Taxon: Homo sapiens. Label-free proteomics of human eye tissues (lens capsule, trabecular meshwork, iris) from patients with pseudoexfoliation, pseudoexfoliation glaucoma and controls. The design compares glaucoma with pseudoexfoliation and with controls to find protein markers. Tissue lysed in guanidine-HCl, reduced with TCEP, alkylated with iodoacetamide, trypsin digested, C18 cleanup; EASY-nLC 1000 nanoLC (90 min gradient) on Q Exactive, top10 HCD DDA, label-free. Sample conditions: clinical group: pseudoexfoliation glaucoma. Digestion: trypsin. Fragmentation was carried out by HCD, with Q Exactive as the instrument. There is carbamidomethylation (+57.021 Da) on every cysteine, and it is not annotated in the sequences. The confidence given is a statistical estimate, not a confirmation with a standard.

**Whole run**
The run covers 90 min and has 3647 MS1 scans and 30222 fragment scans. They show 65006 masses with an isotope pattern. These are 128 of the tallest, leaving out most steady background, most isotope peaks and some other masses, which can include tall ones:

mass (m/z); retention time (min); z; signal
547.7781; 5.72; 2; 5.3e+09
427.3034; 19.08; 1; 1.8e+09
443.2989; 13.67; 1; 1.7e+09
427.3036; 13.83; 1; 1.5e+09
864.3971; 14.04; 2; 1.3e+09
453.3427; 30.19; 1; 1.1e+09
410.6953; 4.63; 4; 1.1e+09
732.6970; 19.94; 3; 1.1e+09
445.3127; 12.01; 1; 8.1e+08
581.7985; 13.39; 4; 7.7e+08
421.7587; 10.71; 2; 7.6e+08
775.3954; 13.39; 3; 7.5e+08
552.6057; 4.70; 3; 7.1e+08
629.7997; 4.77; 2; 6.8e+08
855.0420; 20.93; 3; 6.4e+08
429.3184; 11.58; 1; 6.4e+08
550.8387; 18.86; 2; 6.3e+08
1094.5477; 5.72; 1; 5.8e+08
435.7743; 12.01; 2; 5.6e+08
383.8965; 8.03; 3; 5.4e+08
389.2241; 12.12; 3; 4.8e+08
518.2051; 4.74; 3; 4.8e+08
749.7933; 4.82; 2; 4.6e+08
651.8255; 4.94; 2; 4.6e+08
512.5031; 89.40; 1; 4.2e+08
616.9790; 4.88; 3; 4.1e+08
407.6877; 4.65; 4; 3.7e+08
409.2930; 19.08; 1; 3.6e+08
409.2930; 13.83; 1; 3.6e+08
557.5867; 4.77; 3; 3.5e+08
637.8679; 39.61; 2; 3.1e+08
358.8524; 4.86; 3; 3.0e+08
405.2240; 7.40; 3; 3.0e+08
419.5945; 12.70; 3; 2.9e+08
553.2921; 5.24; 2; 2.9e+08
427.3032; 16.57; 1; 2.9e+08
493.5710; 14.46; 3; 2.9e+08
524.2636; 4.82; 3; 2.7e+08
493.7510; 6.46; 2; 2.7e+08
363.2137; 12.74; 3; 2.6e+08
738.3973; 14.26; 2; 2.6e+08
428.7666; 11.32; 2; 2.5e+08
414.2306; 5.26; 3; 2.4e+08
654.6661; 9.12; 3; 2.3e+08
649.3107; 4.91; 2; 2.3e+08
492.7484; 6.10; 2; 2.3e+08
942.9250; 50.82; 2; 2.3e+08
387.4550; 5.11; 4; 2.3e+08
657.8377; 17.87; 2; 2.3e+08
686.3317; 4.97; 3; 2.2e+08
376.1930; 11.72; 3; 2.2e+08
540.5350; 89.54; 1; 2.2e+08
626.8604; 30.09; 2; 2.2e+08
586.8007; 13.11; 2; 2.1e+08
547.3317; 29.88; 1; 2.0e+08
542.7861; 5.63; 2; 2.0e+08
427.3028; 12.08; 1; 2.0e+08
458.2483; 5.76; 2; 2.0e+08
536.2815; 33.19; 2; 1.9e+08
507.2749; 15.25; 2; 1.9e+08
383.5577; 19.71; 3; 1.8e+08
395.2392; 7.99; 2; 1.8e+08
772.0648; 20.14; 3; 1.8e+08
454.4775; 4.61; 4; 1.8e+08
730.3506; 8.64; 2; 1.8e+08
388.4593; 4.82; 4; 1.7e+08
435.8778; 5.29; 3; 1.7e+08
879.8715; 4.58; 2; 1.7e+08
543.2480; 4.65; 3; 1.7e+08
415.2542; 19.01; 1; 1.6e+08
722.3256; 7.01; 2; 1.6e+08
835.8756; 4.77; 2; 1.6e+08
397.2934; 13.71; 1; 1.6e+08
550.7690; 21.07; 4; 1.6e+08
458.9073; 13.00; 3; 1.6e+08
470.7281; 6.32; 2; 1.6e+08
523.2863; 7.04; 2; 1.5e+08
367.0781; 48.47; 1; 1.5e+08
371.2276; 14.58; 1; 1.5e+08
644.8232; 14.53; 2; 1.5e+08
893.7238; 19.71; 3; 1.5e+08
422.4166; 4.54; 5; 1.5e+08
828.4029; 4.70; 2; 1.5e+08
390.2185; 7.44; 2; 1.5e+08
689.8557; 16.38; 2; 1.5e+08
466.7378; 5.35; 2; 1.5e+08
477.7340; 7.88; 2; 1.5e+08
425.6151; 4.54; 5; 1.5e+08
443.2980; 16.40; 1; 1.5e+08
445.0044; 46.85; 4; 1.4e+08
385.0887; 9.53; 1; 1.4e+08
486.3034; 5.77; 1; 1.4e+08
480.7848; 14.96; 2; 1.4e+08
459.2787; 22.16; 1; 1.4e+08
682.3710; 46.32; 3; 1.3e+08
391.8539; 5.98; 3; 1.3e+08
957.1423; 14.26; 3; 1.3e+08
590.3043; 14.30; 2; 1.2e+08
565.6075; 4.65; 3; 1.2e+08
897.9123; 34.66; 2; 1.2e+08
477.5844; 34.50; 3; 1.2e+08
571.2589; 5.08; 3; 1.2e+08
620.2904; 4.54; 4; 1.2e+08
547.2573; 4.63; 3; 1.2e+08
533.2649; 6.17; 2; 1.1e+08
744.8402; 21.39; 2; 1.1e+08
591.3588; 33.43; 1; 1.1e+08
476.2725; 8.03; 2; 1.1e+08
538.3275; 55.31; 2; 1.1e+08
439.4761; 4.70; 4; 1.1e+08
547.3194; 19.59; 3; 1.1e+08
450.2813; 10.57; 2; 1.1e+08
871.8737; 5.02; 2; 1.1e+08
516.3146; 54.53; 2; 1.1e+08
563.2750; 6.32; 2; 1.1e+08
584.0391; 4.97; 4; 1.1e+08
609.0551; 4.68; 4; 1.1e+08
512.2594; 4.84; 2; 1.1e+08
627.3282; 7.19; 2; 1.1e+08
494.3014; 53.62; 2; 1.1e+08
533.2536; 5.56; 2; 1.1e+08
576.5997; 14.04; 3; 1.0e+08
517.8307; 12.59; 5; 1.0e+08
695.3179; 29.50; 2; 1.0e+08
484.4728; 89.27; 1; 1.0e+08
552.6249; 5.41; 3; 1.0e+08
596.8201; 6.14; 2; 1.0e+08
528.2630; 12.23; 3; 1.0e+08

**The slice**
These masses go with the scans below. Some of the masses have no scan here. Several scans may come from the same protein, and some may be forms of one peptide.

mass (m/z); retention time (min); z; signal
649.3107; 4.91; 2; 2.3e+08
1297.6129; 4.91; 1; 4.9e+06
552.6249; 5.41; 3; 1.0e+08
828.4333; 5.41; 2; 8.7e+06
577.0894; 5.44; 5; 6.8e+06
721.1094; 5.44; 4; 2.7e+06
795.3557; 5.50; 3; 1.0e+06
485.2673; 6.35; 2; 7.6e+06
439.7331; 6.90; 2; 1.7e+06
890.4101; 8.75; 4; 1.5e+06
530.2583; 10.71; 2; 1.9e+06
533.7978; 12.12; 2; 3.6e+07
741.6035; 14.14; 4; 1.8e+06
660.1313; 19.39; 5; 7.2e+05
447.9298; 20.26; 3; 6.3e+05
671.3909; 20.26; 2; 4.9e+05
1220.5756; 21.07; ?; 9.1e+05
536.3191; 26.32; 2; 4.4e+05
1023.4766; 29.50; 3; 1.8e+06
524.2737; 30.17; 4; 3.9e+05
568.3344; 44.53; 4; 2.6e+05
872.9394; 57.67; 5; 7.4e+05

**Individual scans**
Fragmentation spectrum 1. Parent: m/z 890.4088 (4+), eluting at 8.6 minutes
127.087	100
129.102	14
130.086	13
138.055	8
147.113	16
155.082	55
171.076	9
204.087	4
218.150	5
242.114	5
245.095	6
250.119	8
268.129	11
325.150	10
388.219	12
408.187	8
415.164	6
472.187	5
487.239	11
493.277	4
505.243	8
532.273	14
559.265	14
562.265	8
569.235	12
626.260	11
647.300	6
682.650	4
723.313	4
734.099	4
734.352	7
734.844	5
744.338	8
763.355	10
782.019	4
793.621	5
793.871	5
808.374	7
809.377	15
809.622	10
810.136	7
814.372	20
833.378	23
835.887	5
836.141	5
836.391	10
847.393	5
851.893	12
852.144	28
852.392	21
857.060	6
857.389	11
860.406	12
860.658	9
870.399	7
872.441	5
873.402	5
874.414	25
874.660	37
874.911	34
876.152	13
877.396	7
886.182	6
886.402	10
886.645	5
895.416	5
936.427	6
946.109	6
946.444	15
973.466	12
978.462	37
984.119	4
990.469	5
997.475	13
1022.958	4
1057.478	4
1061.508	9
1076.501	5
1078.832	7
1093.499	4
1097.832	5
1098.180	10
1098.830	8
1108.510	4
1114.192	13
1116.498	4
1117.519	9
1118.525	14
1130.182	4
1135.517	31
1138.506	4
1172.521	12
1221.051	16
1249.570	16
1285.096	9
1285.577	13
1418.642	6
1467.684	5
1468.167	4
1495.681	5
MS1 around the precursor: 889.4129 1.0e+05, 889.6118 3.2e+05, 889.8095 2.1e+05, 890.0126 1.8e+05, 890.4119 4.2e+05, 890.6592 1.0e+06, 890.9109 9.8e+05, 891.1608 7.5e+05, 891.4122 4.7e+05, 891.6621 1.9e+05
Possible peptides: {"GPP[Oxidation]GPM[Oxidation]GPPGLAGPP[Oxidation]GESGREGAP[Oxidation]GAEGSP[Oxidation]GRDGSP[Oxidation]GAK": "uncertain, 45%", "GPP[Oxidation]GP[Oxidation]MGPPGLAGPP[Oxidation]GESGREGAP[Oxidation]GAEGSP[Oxidation]GRDGSP[Oxidation]GAK": "outside chance, 25%"}
From: Collagen alpha-1(I) chain (COL1A1, P02452), if the peptide is right
Marked peaks (top candidate):
y1	147.113
y2	218.150
y4	388.219
y6	532.273
y7	647.300
y10	973.466
y10²⁺	487.239
y12	1117.519
y12²⁺	559.265
y16²⁺	744.338
y18²⁺	808.374
y22²⁺	1022.958
y25²⁺	1172.521
y25³⁺	782.019
y26²⁺	1221.051
y26³⁺	814.372
y27²⁺	1249.570
y27³⁺	833.378
y28²⁺	1285.096
y28³⁺	857.060
y31²⁺	1418.642
y31³⁺	946.109
y32³⁺	978.462
y33²⁺	1495.681
y33³⁺	997.475
y35³⁺	1078.832
y36³⁺	1097.832
y37³⁺	1135.517
y37⁴⁺	851.893
y38⁴⁺	876.152
b2	155.082
b3	268.129
b4	325.150
b6	569.235
b7	626.260
b8	723.313
b10	877.396
b11	990.469
b12	1061.508
b13	1118.525
y1-H2O	129.102
y1-NH3	130.086
b3-H2O	250.119
b6-CH4SO	505.243
b7-CH4SO	562.265
a2	127.087
p-CH4SO⁴⁺	874.414
internal P[Oxidation]G	171.076
internal GAP[Oxidation]	242.114
internal PM[Oxidation]	245.095
internal P[Oxidation]GPM[Oxidation]	415.164
internal P[Oxidation]GPM[Oxidation]G	472.187
internal PPGLAG	493.277
y37⁴⁺ 13C	852.144
y37⁴⁺ 13C2	852.392
y28³⁺ 13C	857.389
p-CH4SO⁴⁺ 13C	874.660
p-CH4SO⁴⁺ 13C2	874.911
y31³⁺ 13C	946.444

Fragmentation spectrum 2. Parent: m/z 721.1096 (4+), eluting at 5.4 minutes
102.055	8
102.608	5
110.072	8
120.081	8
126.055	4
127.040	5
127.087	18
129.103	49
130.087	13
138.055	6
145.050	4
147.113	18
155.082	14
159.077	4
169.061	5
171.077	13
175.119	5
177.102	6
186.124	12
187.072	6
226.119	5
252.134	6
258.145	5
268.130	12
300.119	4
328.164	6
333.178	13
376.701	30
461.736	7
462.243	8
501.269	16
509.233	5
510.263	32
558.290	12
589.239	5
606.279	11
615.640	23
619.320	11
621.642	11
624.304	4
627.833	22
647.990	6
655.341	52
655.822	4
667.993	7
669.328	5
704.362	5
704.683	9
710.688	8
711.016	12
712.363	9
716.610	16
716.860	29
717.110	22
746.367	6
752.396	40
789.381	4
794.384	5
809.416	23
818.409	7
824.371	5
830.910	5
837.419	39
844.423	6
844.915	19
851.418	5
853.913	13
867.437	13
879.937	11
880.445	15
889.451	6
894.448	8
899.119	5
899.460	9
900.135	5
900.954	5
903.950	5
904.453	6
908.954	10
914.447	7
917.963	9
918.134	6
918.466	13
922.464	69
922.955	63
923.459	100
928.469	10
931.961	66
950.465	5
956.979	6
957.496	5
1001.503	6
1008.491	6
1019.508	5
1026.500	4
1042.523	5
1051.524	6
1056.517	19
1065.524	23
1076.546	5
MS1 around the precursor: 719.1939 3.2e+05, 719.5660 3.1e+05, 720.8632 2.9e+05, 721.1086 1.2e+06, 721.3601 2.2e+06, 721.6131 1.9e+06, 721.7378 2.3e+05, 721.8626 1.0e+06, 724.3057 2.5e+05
Possible peptides: {"EGGKGPRGETGPAGRP[Oxidation]GEVGPP[Oxidation]GPPGPAGEK": "favoured, 70%"}
From: Collagen alpha-1(I) chain (COL1A1, P02452), if the peptide is right
Marked peaks:
y1	147.113
y3	333.178
y5	501.269
y6	558.290
y7	655.341
y8	752.396
y8²⁺	376.701
y9	809.416
y10	922.464
y10²⁺	461.736
y11	1019.508
y11²⁺	510.263
y12	1076.546
y18²⁺	844.423
y19²⁺	879.937
y20²⁺	928.469
y20³⁺	619.320
y21²⁺	956.979
y26³⁺	818.409
y27³⁺	837.419
y29³⁺	899.119
y30³⁺	918.134
b2	187.072
b11	1026.500
b15²⁺	704.362
b18²⁺	853.913
b20²⁺	931.961
b20³⁺	621.642
b23²⁺	1065.524
b23³⁺	710.688
b26³⁺	794.384
y1-H2O	129.103
y1-NH3	130.087
y2-H2O	258.145
y10-H2O	904.453
y11-H2O	1001.503
b2-H2O	169.061
b6-NH3	509.233
b11-H2O	1008.491
b18-H2O²⁺	844.915
b19-H2O²⁺	894.448
b20-H2O²⁺	922.955
b20-NH3²⁺	923.459
b23-H2O²⁺	1056.517
a1	102.055
a2	159.077
p-H2O⁴⁺	716.610
p-NH3⁴⁺	716.860
internal GP-CO	127.087
internal GP	155.082
internal P[Oxidation]G	171.077
internal GK	186.124
internal GPA	226.119
internal GPP	252.134
internal GPP[Oxidation]	268.130
internal P[Oxidation]GE	300.119
b23³⁺ 13C	711.016
p-NH3⁴⁺ 13C	717.110
y19²⁺ 13C	880.445
y29³⁺ 13C	899.460
y30³⁺ 13C	918.466

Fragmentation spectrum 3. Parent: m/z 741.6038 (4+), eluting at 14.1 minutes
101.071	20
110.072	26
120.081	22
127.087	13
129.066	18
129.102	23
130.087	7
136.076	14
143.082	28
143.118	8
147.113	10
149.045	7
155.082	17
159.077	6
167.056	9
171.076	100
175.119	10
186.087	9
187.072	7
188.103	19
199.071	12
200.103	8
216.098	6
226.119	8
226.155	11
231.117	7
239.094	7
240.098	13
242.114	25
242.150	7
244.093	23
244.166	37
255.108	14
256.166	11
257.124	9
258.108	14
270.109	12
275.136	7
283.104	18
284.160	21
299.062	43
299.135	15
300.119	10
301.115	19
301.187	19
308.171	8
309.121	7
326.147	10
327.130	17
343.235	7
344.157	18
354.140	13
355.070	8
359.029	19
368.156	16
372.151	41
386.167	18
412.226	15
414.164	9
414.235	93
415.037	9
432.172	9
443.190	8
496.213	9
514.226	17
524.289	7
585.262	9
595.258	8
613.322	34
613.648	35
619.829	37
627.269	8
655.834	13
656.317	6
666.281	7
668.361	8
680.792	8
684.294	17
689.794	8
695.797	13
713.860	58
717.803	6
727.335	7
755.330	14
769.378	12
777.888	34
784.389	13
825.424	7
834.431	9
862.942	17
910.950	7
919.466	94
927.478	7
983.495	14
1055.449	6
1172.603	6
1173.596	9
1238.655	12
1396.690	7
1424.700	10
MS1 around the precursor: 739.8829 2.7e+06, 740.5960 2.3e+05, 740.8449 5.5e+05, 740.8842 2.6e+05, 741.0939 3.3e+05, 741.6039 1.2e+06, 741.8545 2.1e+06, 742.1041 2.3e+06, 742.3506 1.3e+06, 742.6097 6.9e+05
Possible peptides: {"GDAGAP[Oxidation]GAP[Oxidation]GSQGAP[Oxidation]GLQGMP[Oxidation]GERGAAGLP[Oxidation]GPK": "favoured, 70%"}
From: Collagen alpha-1(I) chain (COL1A1, P02452), if the peptide is right
Marked peaks:
y1	147.113
y2	244.166
y3	301.187
y4	414.235
y13	1238.655
y13²⁺	619.829
y15²⁺	713.860
y16²⁺	777.888
y17²⁺	834.431
y18²⁺	862.942
y19²⁺	919.466
y21²⁺	983.495
y25³⁺	784.389
b3	244.093
b4	301.115
b5	372.151
b13	1055.449
y1-H2O	129.102
y1-NH3	130.087
y2-H2O	226.155
y3-NH3	284.160
y16-NH3²⁺	769.378
y17-H2O²⁺	825.424
y19-NH3²⁺	910.950
b4-H2O	283.104
b5-H2O	354.140
a3	216.098
a5	344.157
internal GP-CO	127.087
internal AG	129.066
internal AA	143.082
internal GP	155.082
internal DA-CO	159.077
internal P[Oxidation]G	171.076
internal QG	186.087
internal DA	187.072
internal AGA	200.103
internal P[Oxidation]GS-H2O	240.098
internal GAP[Oxidation]	242.114
internal LQ	242.150
internal QGA	257.124
internal P[Oxidation]GS	258.108
internal GAP[Oxidation]G	299.135
internal P[Oxidation]GE	300.119
internal P[Oxidation]GSQ	386.167
internal P[Oxidation]GSQG	443.190
internal P[Oxidation]GSQGA	514.226
Q immonium	101.071

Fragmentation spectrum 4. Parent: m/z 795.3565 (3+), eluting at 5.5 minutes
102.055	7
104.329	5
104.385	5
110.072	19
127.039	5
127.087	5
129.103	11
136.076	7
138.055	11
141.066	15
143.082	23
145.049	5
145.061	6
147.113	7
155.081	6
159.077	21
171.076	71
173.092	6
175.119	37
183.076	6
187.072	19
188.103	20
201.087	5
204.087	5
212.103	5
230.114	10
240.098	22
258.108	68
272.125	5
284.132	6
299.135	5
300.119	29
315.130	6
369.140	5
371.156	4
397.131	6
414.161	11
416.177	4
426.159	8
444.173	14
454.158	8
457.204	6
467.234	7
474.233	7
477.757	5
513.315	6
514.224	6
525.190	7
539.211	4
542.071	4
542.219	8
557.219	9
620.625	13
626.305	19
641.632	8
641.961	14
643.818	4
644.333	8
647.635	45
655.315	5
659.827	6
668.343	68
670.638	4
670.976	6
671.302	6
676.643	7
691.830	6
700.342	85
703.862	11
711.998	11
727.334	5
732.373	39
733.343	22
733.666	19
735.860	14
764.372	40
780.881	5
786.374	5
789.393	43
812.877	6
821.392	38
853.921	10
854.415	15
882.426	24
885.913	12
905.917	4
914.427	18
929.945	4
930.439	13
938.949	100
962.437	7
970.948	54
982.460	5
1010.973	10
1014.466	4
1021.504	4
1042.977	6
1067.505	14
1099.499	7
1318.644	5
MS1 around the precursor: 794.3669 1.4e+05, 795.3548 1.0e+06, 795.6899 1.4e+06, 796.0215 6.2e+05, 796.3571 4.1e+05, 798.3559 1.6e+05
Possible peptides: {"GEP[Oxidation]GSP[Oxidation]GENGAP[Oxidation]GQM[Oxidation]GPRGLP[Oxidation]GER": "favoured, 70%"}
From: Collagen alpha-1(I) chain (COL1A1, P02452), if the peptide is right
Marked peaks:
y1	175.119
y4	474.233
y6	644.333
y9²⁺	477.757
y12²⁺	643.818
y13²⁺	700.342
y14²⁺	735.860
y15²⁺	764.372
y16²⁺	821.392
y17²⁺	885.913
y18²⁺	914.427
y19²⁺	970.948
y20²⁺	1014.466
y21²⁺	1042.977
y22²⁺	1099.499
b2	187.072
b3	300.119
b5	444.173
b6	557.219
y4-NH3	457.204
y13-CH4SO²⁺	668.343
y13-NH3²⁺	691.830
y14-CH4SO²⁺	703.862
y15-CH4SO²⁺	732.373
y16-CH4SO²⁺	789.393
y16-NH3²⁺	812.877
y18-CH4SO²⁺	882.426
y18-NH3²⁺	905.917
y19-CH4SO²⁺	938.949
y19-NH3²⁺	962.437
y20-CH4SO²⁺	982.460
y21-CH4SO²⁺	1010.973
y22-CH4SO²⁺	1067.505
b5-H2O	426.159
b6-H2O	539.211
a2	159.077
a3	272.125
a5	416.177
internal P[Oxidation]GS-H2O	240.098
internal P[Oxidation]GS	258.108
internal P[Oxidation]GQ	299.135
internal GSP[Oxidation]G	315.130
internal P[Oxidation]GSP[Oxidation]	371.156
internal P[Oxidation]GEN	414.161
internal P[Oxidation]GENGA	542.219
E immonium	102.055

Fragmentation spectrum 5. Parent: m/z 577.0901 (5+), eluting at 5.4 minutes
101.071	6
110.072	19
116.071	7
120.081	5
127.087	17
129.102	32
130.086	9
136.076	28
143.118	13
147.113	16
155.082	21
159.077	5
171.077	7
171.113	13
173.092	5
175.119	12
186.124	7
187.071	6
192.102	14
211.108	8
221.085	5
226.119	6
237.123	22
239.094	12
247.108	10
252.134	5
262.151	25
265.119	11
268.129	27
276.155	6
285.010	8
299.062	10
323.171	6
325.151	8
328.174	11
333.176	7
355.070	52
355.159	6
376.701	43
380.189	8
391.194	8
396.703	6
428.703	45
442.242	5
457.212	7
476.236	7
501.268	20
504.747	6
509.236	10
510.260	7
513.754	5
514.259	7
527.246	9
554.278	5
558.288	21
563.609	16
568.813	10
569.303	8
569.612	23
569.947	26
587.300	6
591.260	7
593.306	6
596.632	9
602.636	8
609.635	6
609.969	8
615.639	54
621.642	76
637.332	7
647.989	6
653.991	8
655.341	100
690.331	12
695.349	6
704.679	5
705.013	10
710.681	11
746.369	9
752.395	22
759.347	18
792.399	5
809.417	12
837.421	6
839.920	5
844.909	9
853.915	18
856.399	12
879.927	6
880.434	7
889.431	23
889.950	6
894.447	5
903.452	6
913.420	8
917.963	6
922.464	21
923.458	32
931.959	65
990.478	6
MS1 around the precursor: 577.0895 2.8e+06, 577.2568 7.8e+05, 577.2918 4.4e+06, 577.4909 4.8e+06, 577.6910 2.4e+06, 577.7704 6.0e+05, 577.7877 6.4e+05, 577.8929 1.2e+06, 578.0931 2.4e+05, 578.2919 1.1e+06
Possible peptides: {"EGGKGPRGETGPAGRP[Oxidation]GEVGPP[Oxidation]GPPGPAGEK": "uncertain, 60%"}
From: Collagen alpha-1(I) chain (COL1A1, P02452), if the peptide is right
Marked peaks:
y1	147.113
y2	276.155
y3	333.176
y5	501.268
y6	558.288
y7	655.341
y7²⁺	328.174
y8	752.395
y8²⁺	376.701
y9	809.417
y10	922.464
y11²⁺	510.260
y27³⁺	837.421
b2	187.071
b11²⁺	513.754
b18²⁺	853.915
b18³⁺	569.612
b19²⁺	903.452
b19³⁺	602.636
b20²⁺	931.959
b20³⁺	621.642
b21³⁺	653.991
b23³⁺	710.681
y1-H2O	129.102
y1-NH3	130.086
y7-H2O	637.332
b4-NH3	355.159
b6-NH3	509.236
b10-H2O²⁺	476.236
b11-H2O²⁺	504.747
b15-H2O²⁺	695.349
b18-H2O²⁺	844.909
b19-H2O²⁺	894.447
a2	159.077
internal GP-CO	127.087
internal GP	155.082
internal P[Oxidation]G	171.077
internal GK	186.124
internal PP[Oxidation]	211.108
internal GPA	226.119
internal GPP	252.134
internal GPP[Oxidation]	268.129
internal PGPA	323.171
internal GPP[Oxidation]G	325.151
b11²⁺ 13C	514.259
b18³⁺ 13C	569.947

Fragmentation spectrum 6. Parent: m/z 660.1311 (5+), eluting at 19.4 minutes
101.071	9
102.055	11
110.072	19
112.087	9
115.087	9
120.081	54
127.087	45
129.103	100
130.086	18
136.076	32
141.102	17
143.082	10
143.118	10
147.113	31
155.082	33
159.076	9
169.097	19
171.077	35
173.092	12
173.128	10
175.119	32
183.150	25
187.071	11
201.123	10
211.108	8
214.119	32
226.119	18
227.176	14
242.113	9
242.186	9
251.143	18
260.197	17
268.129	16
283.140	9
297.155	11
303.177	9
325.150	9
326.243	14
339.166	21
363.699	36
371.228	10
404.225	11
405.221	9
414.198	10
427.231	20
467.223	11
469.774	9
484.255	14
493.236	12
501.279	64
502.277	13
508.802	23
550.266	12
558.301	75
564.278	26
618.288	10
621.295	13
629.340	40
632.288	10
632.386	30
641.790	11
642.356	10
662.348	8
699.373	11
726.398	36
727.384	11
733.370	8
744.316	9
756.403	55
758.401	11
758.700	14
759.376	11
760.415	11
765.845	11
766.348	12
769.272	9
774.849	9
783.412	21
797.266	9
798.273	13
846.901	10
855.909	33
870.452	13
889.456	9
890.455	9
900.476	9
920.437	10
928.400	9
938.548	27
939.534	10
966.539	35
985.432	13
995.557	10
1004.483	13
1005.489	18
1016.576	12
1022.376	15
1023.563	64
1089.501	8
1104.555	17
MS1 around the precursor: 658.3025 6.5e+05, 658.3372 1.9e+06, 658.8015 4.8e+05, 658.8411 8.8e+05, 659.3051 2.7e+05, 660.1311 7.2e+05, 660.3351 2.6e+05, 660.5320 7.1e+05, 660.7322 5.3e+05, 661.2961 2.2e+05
Possible peptides: {"DGVRGLTGPIGPP[Oxidation]GPAGAP[Oxidation]GDKGESGPSGPAGPTGAR": "outside chance, 30%"}
From: Collagen alpha-1(I) chain (COL1A1, P02452), if the peptide is right
Marked peaks:
y1	175.119
y3	303.177
y4	404.225
y5	501.279
y5²⁺	251.143
y6	558.301
y7	629.340
y8	726.398
y8²⁺	363.699
y9	783.412
y10	870.452
y11²⁺	484.255
y19²⁺	855.909
y26³⁺	758.700
b7	699.373
b8	756.403
b9²⁺	427.231
b10	966.539
b11	1023.563
b17²⁺	758.401
y19-H2O²⁺	846.901
a10	938.548
internal GPA	226.119
internal GAP[Oxidation]	242.113
internal GPP[Oxidation]	268.129
internal GPAG	283.140
internal PAGA	297.155
internal GPP[Oxidation]G	325.150
internal P[Oxidation]GPA	339.166
internal P[Oxidation]GDK	414.198
internal P[Oxidation]GPAGA	467.223
E immonium	102.055
R-NH3 immonium	112.087

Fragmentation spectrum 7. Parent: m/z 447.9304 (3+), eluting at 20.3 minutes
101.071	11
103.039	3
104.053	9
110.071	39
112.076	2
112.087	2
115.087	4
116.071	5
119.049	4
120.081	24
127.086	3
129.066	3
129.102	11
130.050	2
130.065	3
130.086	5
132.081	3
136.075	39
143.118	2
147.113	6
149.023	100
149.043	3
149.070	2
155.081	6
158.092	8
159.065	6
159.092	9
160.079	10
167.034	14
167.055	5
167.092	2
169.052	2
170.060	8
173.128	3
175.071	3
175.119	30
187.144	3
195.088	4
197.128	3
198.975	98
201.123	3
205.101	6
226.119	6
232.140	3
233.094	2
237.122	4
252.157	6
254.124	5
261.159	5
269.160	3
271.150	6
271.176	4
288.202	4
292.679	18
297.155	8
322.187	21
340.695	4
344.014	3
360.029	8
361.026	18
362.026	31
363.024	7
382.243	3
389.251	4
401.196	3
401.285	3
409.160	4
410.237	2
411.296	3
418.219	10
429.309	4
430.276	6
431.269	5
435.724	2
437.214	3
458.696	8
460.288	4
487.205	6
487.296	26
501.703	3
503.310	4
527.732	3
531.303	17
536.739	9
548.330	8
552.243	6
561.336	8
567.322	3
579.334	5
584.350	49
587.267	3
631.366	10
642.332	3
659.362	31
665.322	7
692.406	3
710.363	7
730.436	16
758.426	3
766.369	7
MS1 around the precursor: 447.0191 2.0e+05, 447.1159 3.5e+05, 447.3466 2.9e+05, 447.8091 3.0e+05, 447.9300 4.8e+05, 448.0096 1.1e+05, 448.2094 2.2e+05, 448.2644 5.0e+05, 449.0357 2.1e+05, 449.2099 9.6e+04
Possible peptides: {"NRFLQVPGAALR": "secure, 99%"}
From: Chondroadherin-like protein (CHADL, Q6NUI6)
Marked peaks:
y1	175.119
y2	288.202
y4	430.276
y5	487.296
y6	584.350
y6²⁺	292.679
b2	271.150
b3	418.219
b4	531.303
b5	659.362
b6	758.426
y1-NH3	158.092
y2-NH3	271.176
y6-NH3	567.322
b2-NH3	254.124
b3-NH3	401.196
b5-NH3	642.332
a4	503.310
a5	631.366
a6	730.436
internal PGA	226.119
internal PGAA	297.155
internal PGAAL	410.237
Q immonium	101.071
R-NH3 immonium	112.087
F immonium	120.081

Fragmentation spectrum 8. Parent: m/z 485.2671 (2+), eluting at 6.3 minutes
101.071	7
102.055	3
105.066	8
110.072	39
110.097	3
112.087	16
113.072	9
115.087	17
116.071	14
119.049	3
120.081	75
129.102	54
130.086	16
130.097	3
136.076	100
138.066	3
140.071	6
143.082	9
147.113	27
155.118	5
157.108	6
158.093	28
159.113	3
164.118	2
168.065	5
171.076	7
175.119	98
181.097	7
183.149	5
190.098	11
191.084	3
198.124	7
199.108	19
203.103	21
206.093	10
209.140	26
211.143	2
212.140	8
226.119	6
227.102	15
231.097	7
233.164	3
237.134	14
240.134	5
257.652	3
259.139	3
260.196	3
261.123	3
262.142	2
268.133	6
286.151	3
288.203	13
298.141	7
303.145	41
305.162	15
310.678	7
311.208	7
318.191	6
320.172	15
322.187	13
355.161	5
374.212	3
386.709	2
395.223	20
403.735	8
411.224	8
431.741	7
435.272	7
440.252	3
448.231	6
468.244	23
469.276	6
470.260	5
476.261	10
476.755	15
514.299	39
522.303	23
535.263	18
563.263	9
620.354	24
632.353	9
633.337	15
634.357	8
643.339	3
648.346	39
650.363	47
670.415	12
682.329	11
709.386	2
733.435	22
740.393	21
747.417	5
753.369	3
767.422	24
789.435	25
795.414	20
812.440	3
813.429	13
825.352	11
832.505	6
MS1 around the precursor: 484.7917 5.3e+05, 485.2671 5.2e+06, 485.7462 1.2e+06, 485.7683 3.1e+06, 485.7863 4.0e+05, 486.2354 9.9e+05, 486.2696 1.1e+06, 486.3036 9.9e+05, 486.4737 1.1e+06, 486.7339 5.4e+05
Possible peptides: {"YRQSLFR": "secure, 99%"}
From: Alpha-crystallin A chain (CRYAA, P02489)
Marked peaks:
y1	175.119
y2	322.187
y3	435.272
y4	522.303
y5	650.363
y6²⁺	403.735
b2	320.172
b3	448.231
b4	535.263
b4²⁺	268.133
b5	648.346
b6	795.414
y1-H2O	157.108
y1-NH3	158.093
y2-NH3	305.162
y5-H2O	632.353
y5-NH3	633.337
y6-NH3	789.435
y6-NH3²⁺	395.223
b2-NH3	303.145
a5	620.354
a6	767.422
p-H2O²⁺	476.261
p-NH3²⁺	476.755
Q immonium	101.071
R-NH3 immonium	112.087
F immonium	120.081
Y immonium	136.076

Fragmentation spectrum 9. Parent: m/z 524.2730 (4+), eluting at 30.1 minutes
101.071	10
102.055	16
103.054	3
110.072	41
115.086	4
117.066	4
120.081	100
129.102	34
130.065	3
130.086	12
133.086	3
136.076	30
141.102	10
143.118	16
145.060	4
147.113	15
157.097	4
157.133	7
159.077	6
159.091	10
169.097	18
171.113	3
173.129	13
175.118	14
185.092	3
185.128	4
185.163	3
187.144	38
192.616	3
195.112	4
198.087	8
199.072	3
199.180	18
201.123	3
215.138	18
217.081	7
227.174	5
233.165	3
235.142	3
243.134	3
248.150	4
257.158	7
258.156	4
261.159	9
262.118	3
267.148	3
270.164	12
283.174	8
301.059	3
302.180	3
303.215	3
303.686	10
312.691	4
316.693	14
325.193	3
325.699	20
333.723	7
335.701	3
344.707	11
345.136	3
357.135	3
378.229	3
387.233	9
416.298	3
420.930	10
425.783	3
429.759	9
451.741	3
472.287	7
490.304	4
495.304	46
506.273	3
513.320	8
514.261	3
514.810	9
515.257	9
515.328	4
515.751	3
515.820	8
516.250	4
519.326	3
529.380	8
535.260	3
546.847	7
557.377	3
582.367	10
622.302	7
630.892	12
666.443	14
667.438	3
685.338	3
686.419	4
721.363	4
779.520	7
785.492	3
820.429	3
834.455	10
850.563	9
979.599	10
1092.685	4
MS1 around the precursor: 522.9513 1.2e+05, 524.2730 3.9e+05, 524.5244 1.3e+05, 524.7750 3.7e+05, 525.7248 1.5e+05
Possible peptides: {"GSAADSEESPAIEAIHLLRK": "probable, 90%"}
From: Delta-aminolevulinic acid dehydratase (ALAD, P13716)
Marked peaks:
y1	147.113
y2	303.215
y3	416.298
y4	529.380
y5	666.443
y5²⁺	333.723
y6	779.520
y7	850.563
y7²⁺	425.783
y8	979.599
y8²⁺	490.304
y9	1092.685
y9²⁺	546.847
y10²⁺	582.367
y11²⁺	630.892
y11³⁺	420.930
b2	145.060
y1-H2O	129.102
y1-NH3	130.086
b3-H2O	198.087
a2	117.066
E immonium	102.055
H immonium	110.072

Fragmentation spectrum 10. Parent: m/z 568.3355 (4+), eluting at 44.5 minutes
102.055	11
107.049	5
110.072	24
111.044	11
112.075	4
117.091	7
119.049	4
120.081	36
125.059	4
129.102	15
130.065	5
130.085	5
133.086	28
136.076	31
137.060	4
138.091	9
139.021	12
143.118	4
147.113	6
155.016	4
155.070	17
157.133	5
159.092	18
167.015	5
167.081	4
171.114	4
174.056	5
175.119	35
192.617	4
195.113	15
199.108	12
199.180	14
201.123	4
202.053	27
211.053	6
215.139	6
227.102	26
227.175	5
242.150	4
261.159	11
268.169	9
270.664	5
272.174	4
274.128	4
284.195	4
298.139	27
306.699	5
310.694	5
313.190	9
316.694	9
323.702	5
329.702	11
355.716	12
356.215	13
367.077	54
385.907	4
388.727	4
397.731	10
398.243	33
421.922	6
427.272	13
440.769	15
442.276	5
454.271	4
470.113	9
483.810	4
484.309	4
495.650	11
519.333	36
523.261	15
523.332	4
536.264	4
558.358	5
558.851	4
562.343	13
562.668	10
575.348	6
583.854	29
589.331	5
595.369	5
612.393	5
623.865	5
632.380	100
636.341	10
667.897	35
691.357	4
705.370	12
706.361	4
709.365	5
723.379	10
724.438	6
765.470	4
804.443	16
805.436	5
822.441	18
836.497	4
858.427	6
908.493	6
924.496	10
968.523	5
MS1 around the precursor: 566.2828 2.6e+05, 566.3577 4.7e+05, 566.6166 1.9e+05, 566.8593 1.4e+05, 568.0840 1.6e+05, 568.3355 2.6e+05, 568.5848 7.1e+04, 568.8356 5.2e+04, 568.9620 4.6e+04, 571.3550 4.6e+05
Possible peptides: {"LSHNALSVLAPEALAGLPALRR as its M+1 isotope": "secure, 99%"}
From: Chondroadherin-like protein (CHADL, Q6NUI6)
Marked peaks:
y1	175.119
y5	612.393
y5²⁺	306.699
y8²⁺	427.272
y9²⁺	483.810
y10²⁺	519.333
y11²⁺	583.854
y12²⁺	632.380
y12³⁺	421.922
y13²⁺	667.897
y14²⁺	724.438
b2	201.123
b5	523.261
b6	636.341
b7	723.379
b8	822.441
y5-NH3	595.369
y7-NH3	765.470
y12-NH3²⁺	623.865
b7-H2O	705.370
b8-H2O	804.443
internal LAG	242.150
internal VLA	284.195
internal APE	298.139
E immonium	102.055
H immonium	110.072
y9²⁺ 13C	484.309

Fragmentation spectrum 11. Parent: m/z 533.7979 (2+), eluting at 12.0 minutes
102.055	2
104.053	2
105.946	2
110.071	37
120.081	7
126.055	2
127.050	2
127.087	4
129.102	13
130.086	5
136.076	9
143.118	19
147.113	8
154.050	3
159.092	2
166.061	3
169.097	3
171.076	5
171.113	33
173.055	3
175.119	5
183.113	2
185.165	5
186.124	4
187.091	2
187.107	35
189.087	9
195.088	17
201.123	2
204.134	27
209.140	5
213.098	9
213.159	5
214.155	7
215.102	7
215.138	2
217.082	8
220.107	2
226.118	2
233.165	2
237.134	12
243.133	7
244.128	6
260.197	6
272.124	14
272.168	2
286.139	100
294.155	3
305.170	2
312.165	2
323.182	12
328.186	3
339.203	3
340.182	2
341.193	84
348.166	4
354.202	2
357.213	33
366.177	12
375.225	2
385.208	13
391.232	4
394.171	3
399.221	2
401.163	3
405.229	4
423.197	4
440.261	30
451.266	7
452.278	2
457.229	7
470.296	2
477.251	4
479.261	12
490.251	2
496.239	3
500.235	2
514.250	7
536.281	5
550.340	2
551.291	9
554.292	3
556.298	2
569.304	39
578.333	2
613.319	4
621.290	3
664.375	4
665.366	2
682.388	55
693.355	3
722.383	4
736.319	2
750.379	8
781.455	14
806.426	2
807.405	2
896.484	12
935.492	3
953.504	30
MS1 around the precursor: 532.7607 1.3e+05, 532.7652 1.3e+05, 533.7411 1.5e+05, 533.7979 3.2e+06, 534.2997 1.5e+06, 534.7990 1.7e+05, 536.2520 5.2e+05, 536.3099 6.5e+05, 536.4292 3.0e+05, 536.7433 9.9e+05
Possible peptides: {"TSPVTLSPHK": "uncertain, 50%", "TSPVLTSPHK": "outside chance, 35%"}
From: ADAMTS-like protein 1 (ADAMTSL1, Q8N6G6), if the peptide is right
Marked peaks (top candidate):
y1	147.113
y6	682.388
y7	781.455
y7²⁺	391.232
b2	189.087
b3	286.139
b4	385.208
y1-H2O	129.102
y1-NH3	130.086
y6-H2O	664.375
y6-NH3	665.366
b2-H2O	171.076
a4	357.213
internal TLSP	399.221
H immonium	110.071

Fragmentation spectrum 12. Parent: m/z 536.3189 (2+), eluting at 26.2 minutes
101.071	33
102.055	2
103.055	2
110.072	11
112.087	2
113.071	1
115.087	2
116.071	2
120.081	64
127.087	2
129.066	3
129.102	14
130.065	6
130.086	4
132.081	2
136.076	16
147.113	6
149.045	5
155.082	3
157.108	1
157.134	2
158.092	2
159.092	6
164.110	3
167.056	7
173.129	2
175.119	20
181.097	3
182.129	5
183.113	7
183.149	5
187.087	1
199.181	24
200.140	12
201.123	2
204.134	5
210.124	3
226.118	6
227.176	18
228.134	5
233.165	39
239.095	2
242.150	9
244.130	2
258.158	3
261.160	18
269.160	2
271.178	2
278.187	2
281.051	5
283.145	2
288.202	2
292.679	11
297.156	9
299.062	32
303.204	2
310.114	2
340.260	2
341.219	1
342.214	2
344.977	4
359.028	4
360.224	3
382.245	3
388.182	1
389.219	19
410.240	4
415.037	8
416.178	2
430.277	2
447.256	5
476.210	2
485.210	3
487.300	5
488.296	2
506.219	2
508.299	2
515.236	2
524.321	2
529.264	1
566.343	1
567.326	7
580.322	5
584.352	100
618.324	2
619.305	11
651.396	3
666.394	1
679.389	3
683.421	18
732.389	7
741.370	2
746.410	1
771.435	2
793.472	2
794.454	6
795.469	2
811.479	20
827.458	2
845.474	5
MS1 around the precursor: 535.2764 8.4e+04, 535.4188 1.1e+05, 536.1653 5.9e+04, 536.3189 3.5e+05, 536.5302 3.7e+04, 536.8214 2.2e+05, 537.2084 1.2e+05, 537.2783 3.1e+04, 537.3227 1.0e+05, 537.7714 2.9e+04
Relative to scan 7, this peptide measures about 270.15 Da lighter. Recurring here: scan 7's y1, y2, y4, y5, y6 and y6²⁺. Moved by the same mass: scan 7's b4 to 261.160 (b2 here), b5 to 389.219 (b3 here).
Possible peptides: {"FLQVPGAALR": "secure, 99%"}
From: Chondroadherin-like protein (CHADL, Q6NUI6)
Marked peaks:
y1	175.119
y2	288.202
y4	430.277
y5	487.300
y6	584.352
y6²⁺	292.679
y7	683.421
y7²⁺	342.214
y8	811.479
b2	261.160
b3	389.219
y1-H2O	157.108
y1-NH3	158.092
y2-NH3	271.178
y7-NH3	666.394
y8-NH3	794.454
b5-H2O	567.326
a2	233.165
internal PG-CO	127.087
internal GA	129.066
internal PG	155.082
internal QV-CO	200.140
internal PGA	226.118
internal QV	228.134
internal LQ	242.150
internal PGAA	297.156
internal LQV	341.219
internal PGAAL	410.240
Q immonium	101.071
R-NH3 immonium	112.087
F immonium	120.081

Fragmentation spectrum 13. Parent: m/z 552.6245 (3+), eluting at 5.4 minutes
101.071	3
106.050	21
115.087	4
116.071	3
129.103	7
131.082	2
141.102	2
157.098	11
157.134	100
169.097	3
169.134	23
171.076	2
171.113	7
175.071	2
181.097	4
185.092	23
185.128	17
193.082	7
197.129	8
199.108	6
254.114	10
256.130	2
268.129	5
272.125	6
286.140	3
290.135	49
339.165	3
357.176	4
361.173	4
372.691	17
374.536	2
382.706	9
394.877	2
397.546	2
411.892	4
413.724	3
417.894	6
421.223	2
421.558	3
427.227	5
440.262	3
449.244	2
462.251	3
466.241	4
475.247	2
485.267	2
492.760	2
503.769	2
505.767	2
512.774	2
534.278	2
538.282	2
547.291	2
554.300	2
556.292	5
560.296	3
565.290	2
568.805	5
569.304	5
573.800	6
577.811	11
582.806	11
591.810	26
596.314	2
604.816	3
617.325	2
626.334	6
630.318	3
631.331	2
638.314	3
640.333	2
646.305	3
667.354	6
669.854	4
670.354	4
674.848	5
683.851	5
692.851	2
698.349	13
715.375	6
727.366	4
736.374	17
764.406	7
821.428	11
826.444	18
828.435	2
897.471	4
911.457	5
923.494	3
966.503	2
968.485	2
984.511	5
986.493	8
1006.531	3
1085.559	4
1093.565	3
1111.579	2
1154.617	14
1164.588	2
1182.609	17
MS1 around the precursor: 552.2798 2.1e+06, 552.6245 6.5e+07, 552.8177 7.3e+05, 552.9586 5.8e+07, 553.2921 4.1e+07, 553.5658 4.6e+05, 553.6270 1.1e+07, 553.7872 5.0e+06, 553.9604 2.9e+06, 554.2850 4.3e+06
Possible peptides: {"AIPVSREEKPTSAPSS": "secure, 99%"}
From: Alpha-crystallin A chain (CRYAA, P02489)
Marked peaks:
y1	106.050
y2	193.082
y3	290.135
y4	361.173
y7	646.305
y12²⁺	638.314
y14²⁺	736.374
b2	185.128
y2-H2O	175.071
y3-H2O	272.125
y14-H2O²⁺	727.366
a2	157.134
p²⁺	828.435
internal SAP	256.130
internal PTS-H2O	268.129
internal PTS	286.140
internal PTSA	357.176
internal PVSR	440.262
internal PVSRE	569.304
internal PVSREE	698.349

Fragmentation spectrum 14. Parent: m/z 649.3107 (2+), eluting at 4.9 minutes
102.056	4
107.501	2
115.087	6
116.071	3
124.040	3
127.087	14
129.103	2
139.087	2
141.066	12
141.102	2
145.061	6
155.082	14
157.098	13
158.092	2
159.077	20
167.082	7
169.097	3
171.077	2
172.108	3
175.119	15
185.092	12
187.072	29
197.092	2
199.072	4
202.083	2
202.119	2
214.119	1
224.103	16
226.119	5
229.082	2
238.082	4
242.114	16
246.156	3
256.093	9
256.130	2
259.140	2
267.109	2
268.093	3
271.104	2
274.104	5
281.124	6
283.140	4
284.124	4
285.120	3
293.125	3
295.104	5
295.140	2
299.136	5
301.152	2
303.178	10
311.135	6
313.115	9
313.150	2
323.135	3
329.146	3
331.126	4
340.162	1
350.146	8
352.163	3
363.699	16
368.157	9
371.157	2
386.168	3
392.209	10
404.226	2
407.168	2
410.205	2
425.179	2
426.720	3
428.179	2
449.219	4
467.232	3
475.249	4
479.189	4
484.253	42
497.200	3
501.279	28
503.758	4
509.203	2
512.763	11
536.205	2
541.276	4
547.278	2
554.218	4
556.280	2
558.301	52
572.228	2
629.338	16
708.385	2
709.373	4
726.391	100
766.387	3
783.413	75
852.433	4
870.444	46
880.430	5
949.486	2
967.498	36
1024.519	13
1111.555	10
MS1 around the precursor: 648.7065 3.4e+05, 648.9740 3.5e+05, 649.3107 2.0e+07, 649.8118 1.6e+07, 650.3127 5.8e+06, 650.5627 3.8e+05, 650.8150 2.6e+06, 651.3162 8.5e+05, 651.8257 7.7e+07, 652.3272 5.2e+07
Possible peptides: {"GESGPSGPAGPTGAR": "secure, 99%"}
From: Collagen alpha-1(I) chain (COL1A1, P02452)
Marked peaks:
y1	175.119
y2	246.156
y3	303.178
y4	404.226
y5	501.279
y6	558.301
y7	629.338
y8	726.391
y8²⁺	363.699
y9	783.413
y9²⁺	392.209
y10	870.444
y11	967.498
y11²⁺	484.253
y12	1024.519
y12²⁺	512.763
y13	1111.555
y13²⁺	556.280
b2	187.072
b3	274.104
b4	331.126
b5	428.179
b7	572.228
y1-NH3	158.092
y6-NH3	541.276
y8-H2O	708.385
y9-NH3	766.387
y10-H2O	852.433
y10-H2O²⁺	426.720
y11-H2O	949.486
y11-H2O²⁺	475.249
y12-H2O²⁺	503.758
y13-H2O²⁺	547.278
b3-H2O	256.093
b4-H2O	313.115
b6-H2O	497.200
b7-H2O	554.218
a2	159.077
internal GP-CO	127.087
internal PA-CO	141.102
internal SG	145.061
internal GP	155.082
internal PS-CO	157.098
internal PS-H2O	167.082
internal PA	169.097
internal PS	185.092
internal SGP-H2O	224.103
internal GPA	226.119
internal SGP	242.114
internal GPT	256.130
internal GPAG	283.140
internal GPSG	299.136
internal SGPA	313.150
internal SGPS	329.146
internal ESGP	371.157
internal PSGPA	410.205
E immonium	102.056

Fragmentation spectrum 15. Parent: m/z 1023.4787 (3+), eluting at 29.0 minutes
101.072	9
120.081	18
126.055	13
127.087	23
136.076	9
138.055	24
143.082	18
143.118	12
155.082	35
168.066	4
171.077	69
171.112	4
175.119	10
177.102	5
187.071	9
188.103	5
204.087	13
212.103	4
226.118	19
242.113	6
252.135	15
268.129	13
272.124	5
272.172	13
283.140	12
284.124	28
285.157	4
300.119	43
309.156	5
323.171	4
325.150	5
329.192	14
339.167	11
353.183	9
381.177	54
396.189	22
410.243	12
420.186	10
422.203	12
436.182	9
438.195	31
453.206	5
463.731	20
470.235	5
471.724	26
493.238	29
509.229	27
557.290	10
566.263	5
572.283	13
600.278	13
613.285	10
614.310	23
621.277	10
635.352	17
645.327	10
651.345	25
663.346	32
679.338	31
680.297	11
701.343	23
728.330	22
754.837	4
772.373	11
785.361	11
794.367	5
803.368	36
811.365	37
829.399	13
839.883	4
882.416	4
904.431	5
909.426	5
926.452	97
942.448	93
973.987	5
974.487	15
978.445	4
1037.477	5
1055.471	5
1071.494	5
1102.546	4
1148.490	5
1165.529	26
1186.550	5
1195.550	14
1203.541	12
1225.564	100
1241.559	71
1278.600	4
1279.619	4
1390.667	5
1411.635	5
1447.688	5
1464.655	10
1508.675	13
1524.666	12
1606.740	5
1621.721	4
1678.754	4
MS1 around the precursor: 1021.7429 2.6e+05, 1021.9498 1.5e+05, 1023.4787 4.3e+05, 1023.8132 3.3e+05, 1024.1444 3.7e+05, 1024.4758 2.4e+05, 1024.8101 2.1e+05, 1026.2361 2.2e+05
Possible peptides: {"GLP[Oxidation]GPPGAP[Oxidation]GPQGFQGP[Oxidation]PGEP[Oxidation]GEPGASGPMGPR": "uncertain, 45%", "GLP[Oxidation]GPPGAP[Oxidation]GPQGFQGPP[Oxidation]GEPGEP[Oxidation]GASGPMGPR": "outside chance, 10%", "GLP[Oxidation]GPPGAP[Oxidation]GPQGFQGP[Oxidation]PGEPGEP[Oxidation]GASGPMGPR": "outside chance, 10%"}
From: Collagen alpha-1(I) chain (COL1A1, P02452), if the peptide is right
Marked peaks (top candidate):
y1	175.119
y2	272.172
y3	329.192
y5	557.290
y6	614.310
y7	701.343
y8	772.373
y9	829.399
y10	926.452
y10²⁺	463.731
y13	1225.564
y13²⁺	613.285
y15	1411.635
y16	1508.675
y16²⁺	754.837
y17	1621.721
y17²⁺	811.365
y18	1678.754
y18²⁺	839.883
y25²⁺	1203.541
b2	171.112
b8	663.346
b15	1390.667
b16	1447.688
y10-NH3	909.426
y11-H2O	1037.477
b4-H2O	323.171
b8-H2O	645.327
a2	143.118
a8	635.352
internal PGA	226.118
internal GAP[Oxidation]	242.113
internal GPP	252.135
internal P[Oxidation]GP	268.129
internal GPQ	283.140
internal PGE	284.124
internal GEP[Oxidation]	300.119
internal GPPG	309.156
internal GP[Oxidation]PG	325.150
internal PGAP[Oxidation]	339.167
internal P[Oxidation]GPQ	396.189
internal P[Oxidation]GPPG	422.203
internal P[Oxidation]GPQG	453.206
internal P[Oxidation]GPPGA	493.238
internal P[Oxidation]GPQGF	600.278
Q immonium	101.072
F immonium	120.081

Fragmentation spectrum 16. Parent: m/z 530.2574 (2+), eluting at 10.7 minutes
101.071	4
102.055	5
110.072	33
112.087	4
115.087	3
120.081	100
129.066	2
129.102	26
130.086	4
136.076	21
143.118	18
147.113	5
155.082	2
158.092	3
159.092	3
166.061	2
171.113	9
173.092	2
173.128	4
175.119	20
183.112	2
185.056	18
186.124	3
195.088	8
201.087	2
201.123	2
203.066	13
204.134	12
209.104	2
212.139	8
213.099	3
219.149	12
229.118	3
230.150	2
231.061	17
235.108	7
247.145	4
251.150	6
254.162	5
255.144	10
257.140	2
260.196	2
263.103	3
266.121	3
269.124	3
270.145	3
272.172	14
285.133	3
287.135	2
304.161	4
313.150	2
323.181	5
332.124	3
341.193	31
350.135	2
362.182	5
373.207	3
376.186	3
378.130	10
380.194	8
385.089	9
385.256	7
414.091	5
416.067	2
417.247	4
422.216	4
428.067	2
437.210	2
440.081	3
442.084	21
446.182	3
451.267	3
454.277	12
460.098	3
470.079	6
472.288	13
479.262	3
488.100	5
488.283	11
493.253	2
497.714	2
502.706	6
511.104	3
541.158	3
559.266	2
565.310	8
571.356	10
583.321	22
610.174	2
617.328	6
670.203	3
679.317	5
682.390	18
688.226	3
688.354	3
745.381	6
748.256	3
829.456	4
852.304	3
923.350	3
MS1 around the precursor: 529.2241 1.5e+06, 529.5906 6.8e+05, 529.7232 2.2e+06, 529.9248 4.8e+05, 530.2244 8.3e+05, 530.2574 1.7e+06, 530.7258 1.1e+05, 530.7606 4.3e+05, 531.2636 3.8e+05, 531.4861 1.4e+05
Possible peptides: {"DDFVEIHGK": "secure, 99%"}
From: Alpha-crystallin A chain (CRYAA, P02489)
Marked peaks:
y1	147.113
y2	204.134
y3	341.193
y4	454.277
y5	583.321
y6	682.390
y7	829.456
b2	231.061
b3	378.130
y1-H2O	129.102
y1-NH3	130.086
y2-H2O	186.124
y3-H2O	323.181
y5-H2O	565.310
a2	203.066
a3	350.135
internal EIH-H2O	362.182
internal FVE	376.186
internal EIH	380.194
internal VEIH	479.262
E immonium	102.055
H immonium	110.072
F immonium	120.081

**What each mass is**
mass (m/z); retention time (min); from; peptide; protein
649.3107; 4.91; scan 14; GESGPSGPAGPTGAR; COL1A1
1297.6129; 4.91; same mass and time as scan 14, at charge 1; GESGPSGPAGPTGAR; COL1A1
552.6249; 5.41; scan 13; AIPVSREEKPTSAPSS; CRYAA
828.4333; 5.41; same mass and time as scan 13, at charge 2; AIPVSREEKPTSAPSS; CRYAA
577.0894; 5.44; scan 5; EGGKGPRGETGPAGRP[Oxidation]GEVGPP[Oxidation]GPPGPAGEK (uncertain); COL1A1, if the peptide is right
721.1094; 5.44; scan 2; EGGKGPRGETGPAGRP[Oxidation]GEVGPP[Oxidation]GPPGPAGEK (uncertain); COL1A1, if the peptide is right
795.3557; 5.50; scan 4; GEP[Oxidation]GSP[Oxidation]GENGAP[Oxidation]GQM[Oxidation]GPRGLP[Oxidation]GER (uncertain); COL1A1, if the peptide is right
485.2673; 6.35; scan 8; YRQSLFR; CRYAA
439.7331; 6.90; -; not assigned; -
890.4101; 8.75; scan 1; GPP[Oxidation]GPM[Oxidation]GPPGLAGPP[Oxidation]GESGREGAP[Oxidation]GAEGSP[Oxidation]GRDGSP[Oxidation]GAK (only a guess); COL1A1, if the peptide is right
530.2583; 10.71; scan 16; DDFVEIHGK; CRYAA
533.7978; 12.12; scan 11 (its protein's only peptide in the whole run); TSPVTLSPHK (only a guess); ADAMTSL1, if the peptide is right (rests on one peptide)
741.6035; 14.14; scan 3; GDAGAP[Oxidation]GAP[Oxidation]GSQGAP[Oxidation]GLQGMP[Oxidation]GERGAAGLP[Oxidation]GPK (uncertain); COL1A1, if the peptide is right
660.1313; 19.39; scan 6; DGVRGLTGPIGPP[Oxidation]GPAGAP[Oxidation]GDKGESGPSGPAGPTGAR (only a guess); COL1A1, if the peptide is right
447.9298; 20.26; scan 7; NRFLQVPGAALR; CHADL
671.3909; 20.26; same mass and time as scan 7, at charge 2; NRFLQVPGAALR; CHADL
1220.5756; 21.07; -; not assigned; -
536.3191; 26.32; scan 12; FLQVPGAALR; CHADL
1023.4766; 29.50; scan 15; GLP[Oxidation]GPPGAP[Oxidation]GPQGFQGP[Oxidation]PGEP[Oxidation]GEPGASGPMGPR (only a guess); COL1A1, if the peptide is right
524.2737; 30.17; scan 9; GSAADSEESPAIEAIHLLRK; ALAD
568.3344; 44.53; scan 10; LSHNALSVLAPEALAGLPALRR as its M+1 isotope; CHADL
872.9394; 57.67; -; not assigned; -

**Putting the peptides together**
- Scans 7, 10 and 12: 3 peptides of Chondroadherin-like protein (CHADL, Q6NUI6). These scans cover residues 189-210 and 507-518 of its 762 residues.
- Scans 8, 13 and 16: 3 peptides of Alpha-crystallin A chain (CRYAA, P02489). These scans cover residues 48-54, 91-99 and 158-173 of its 173 residues.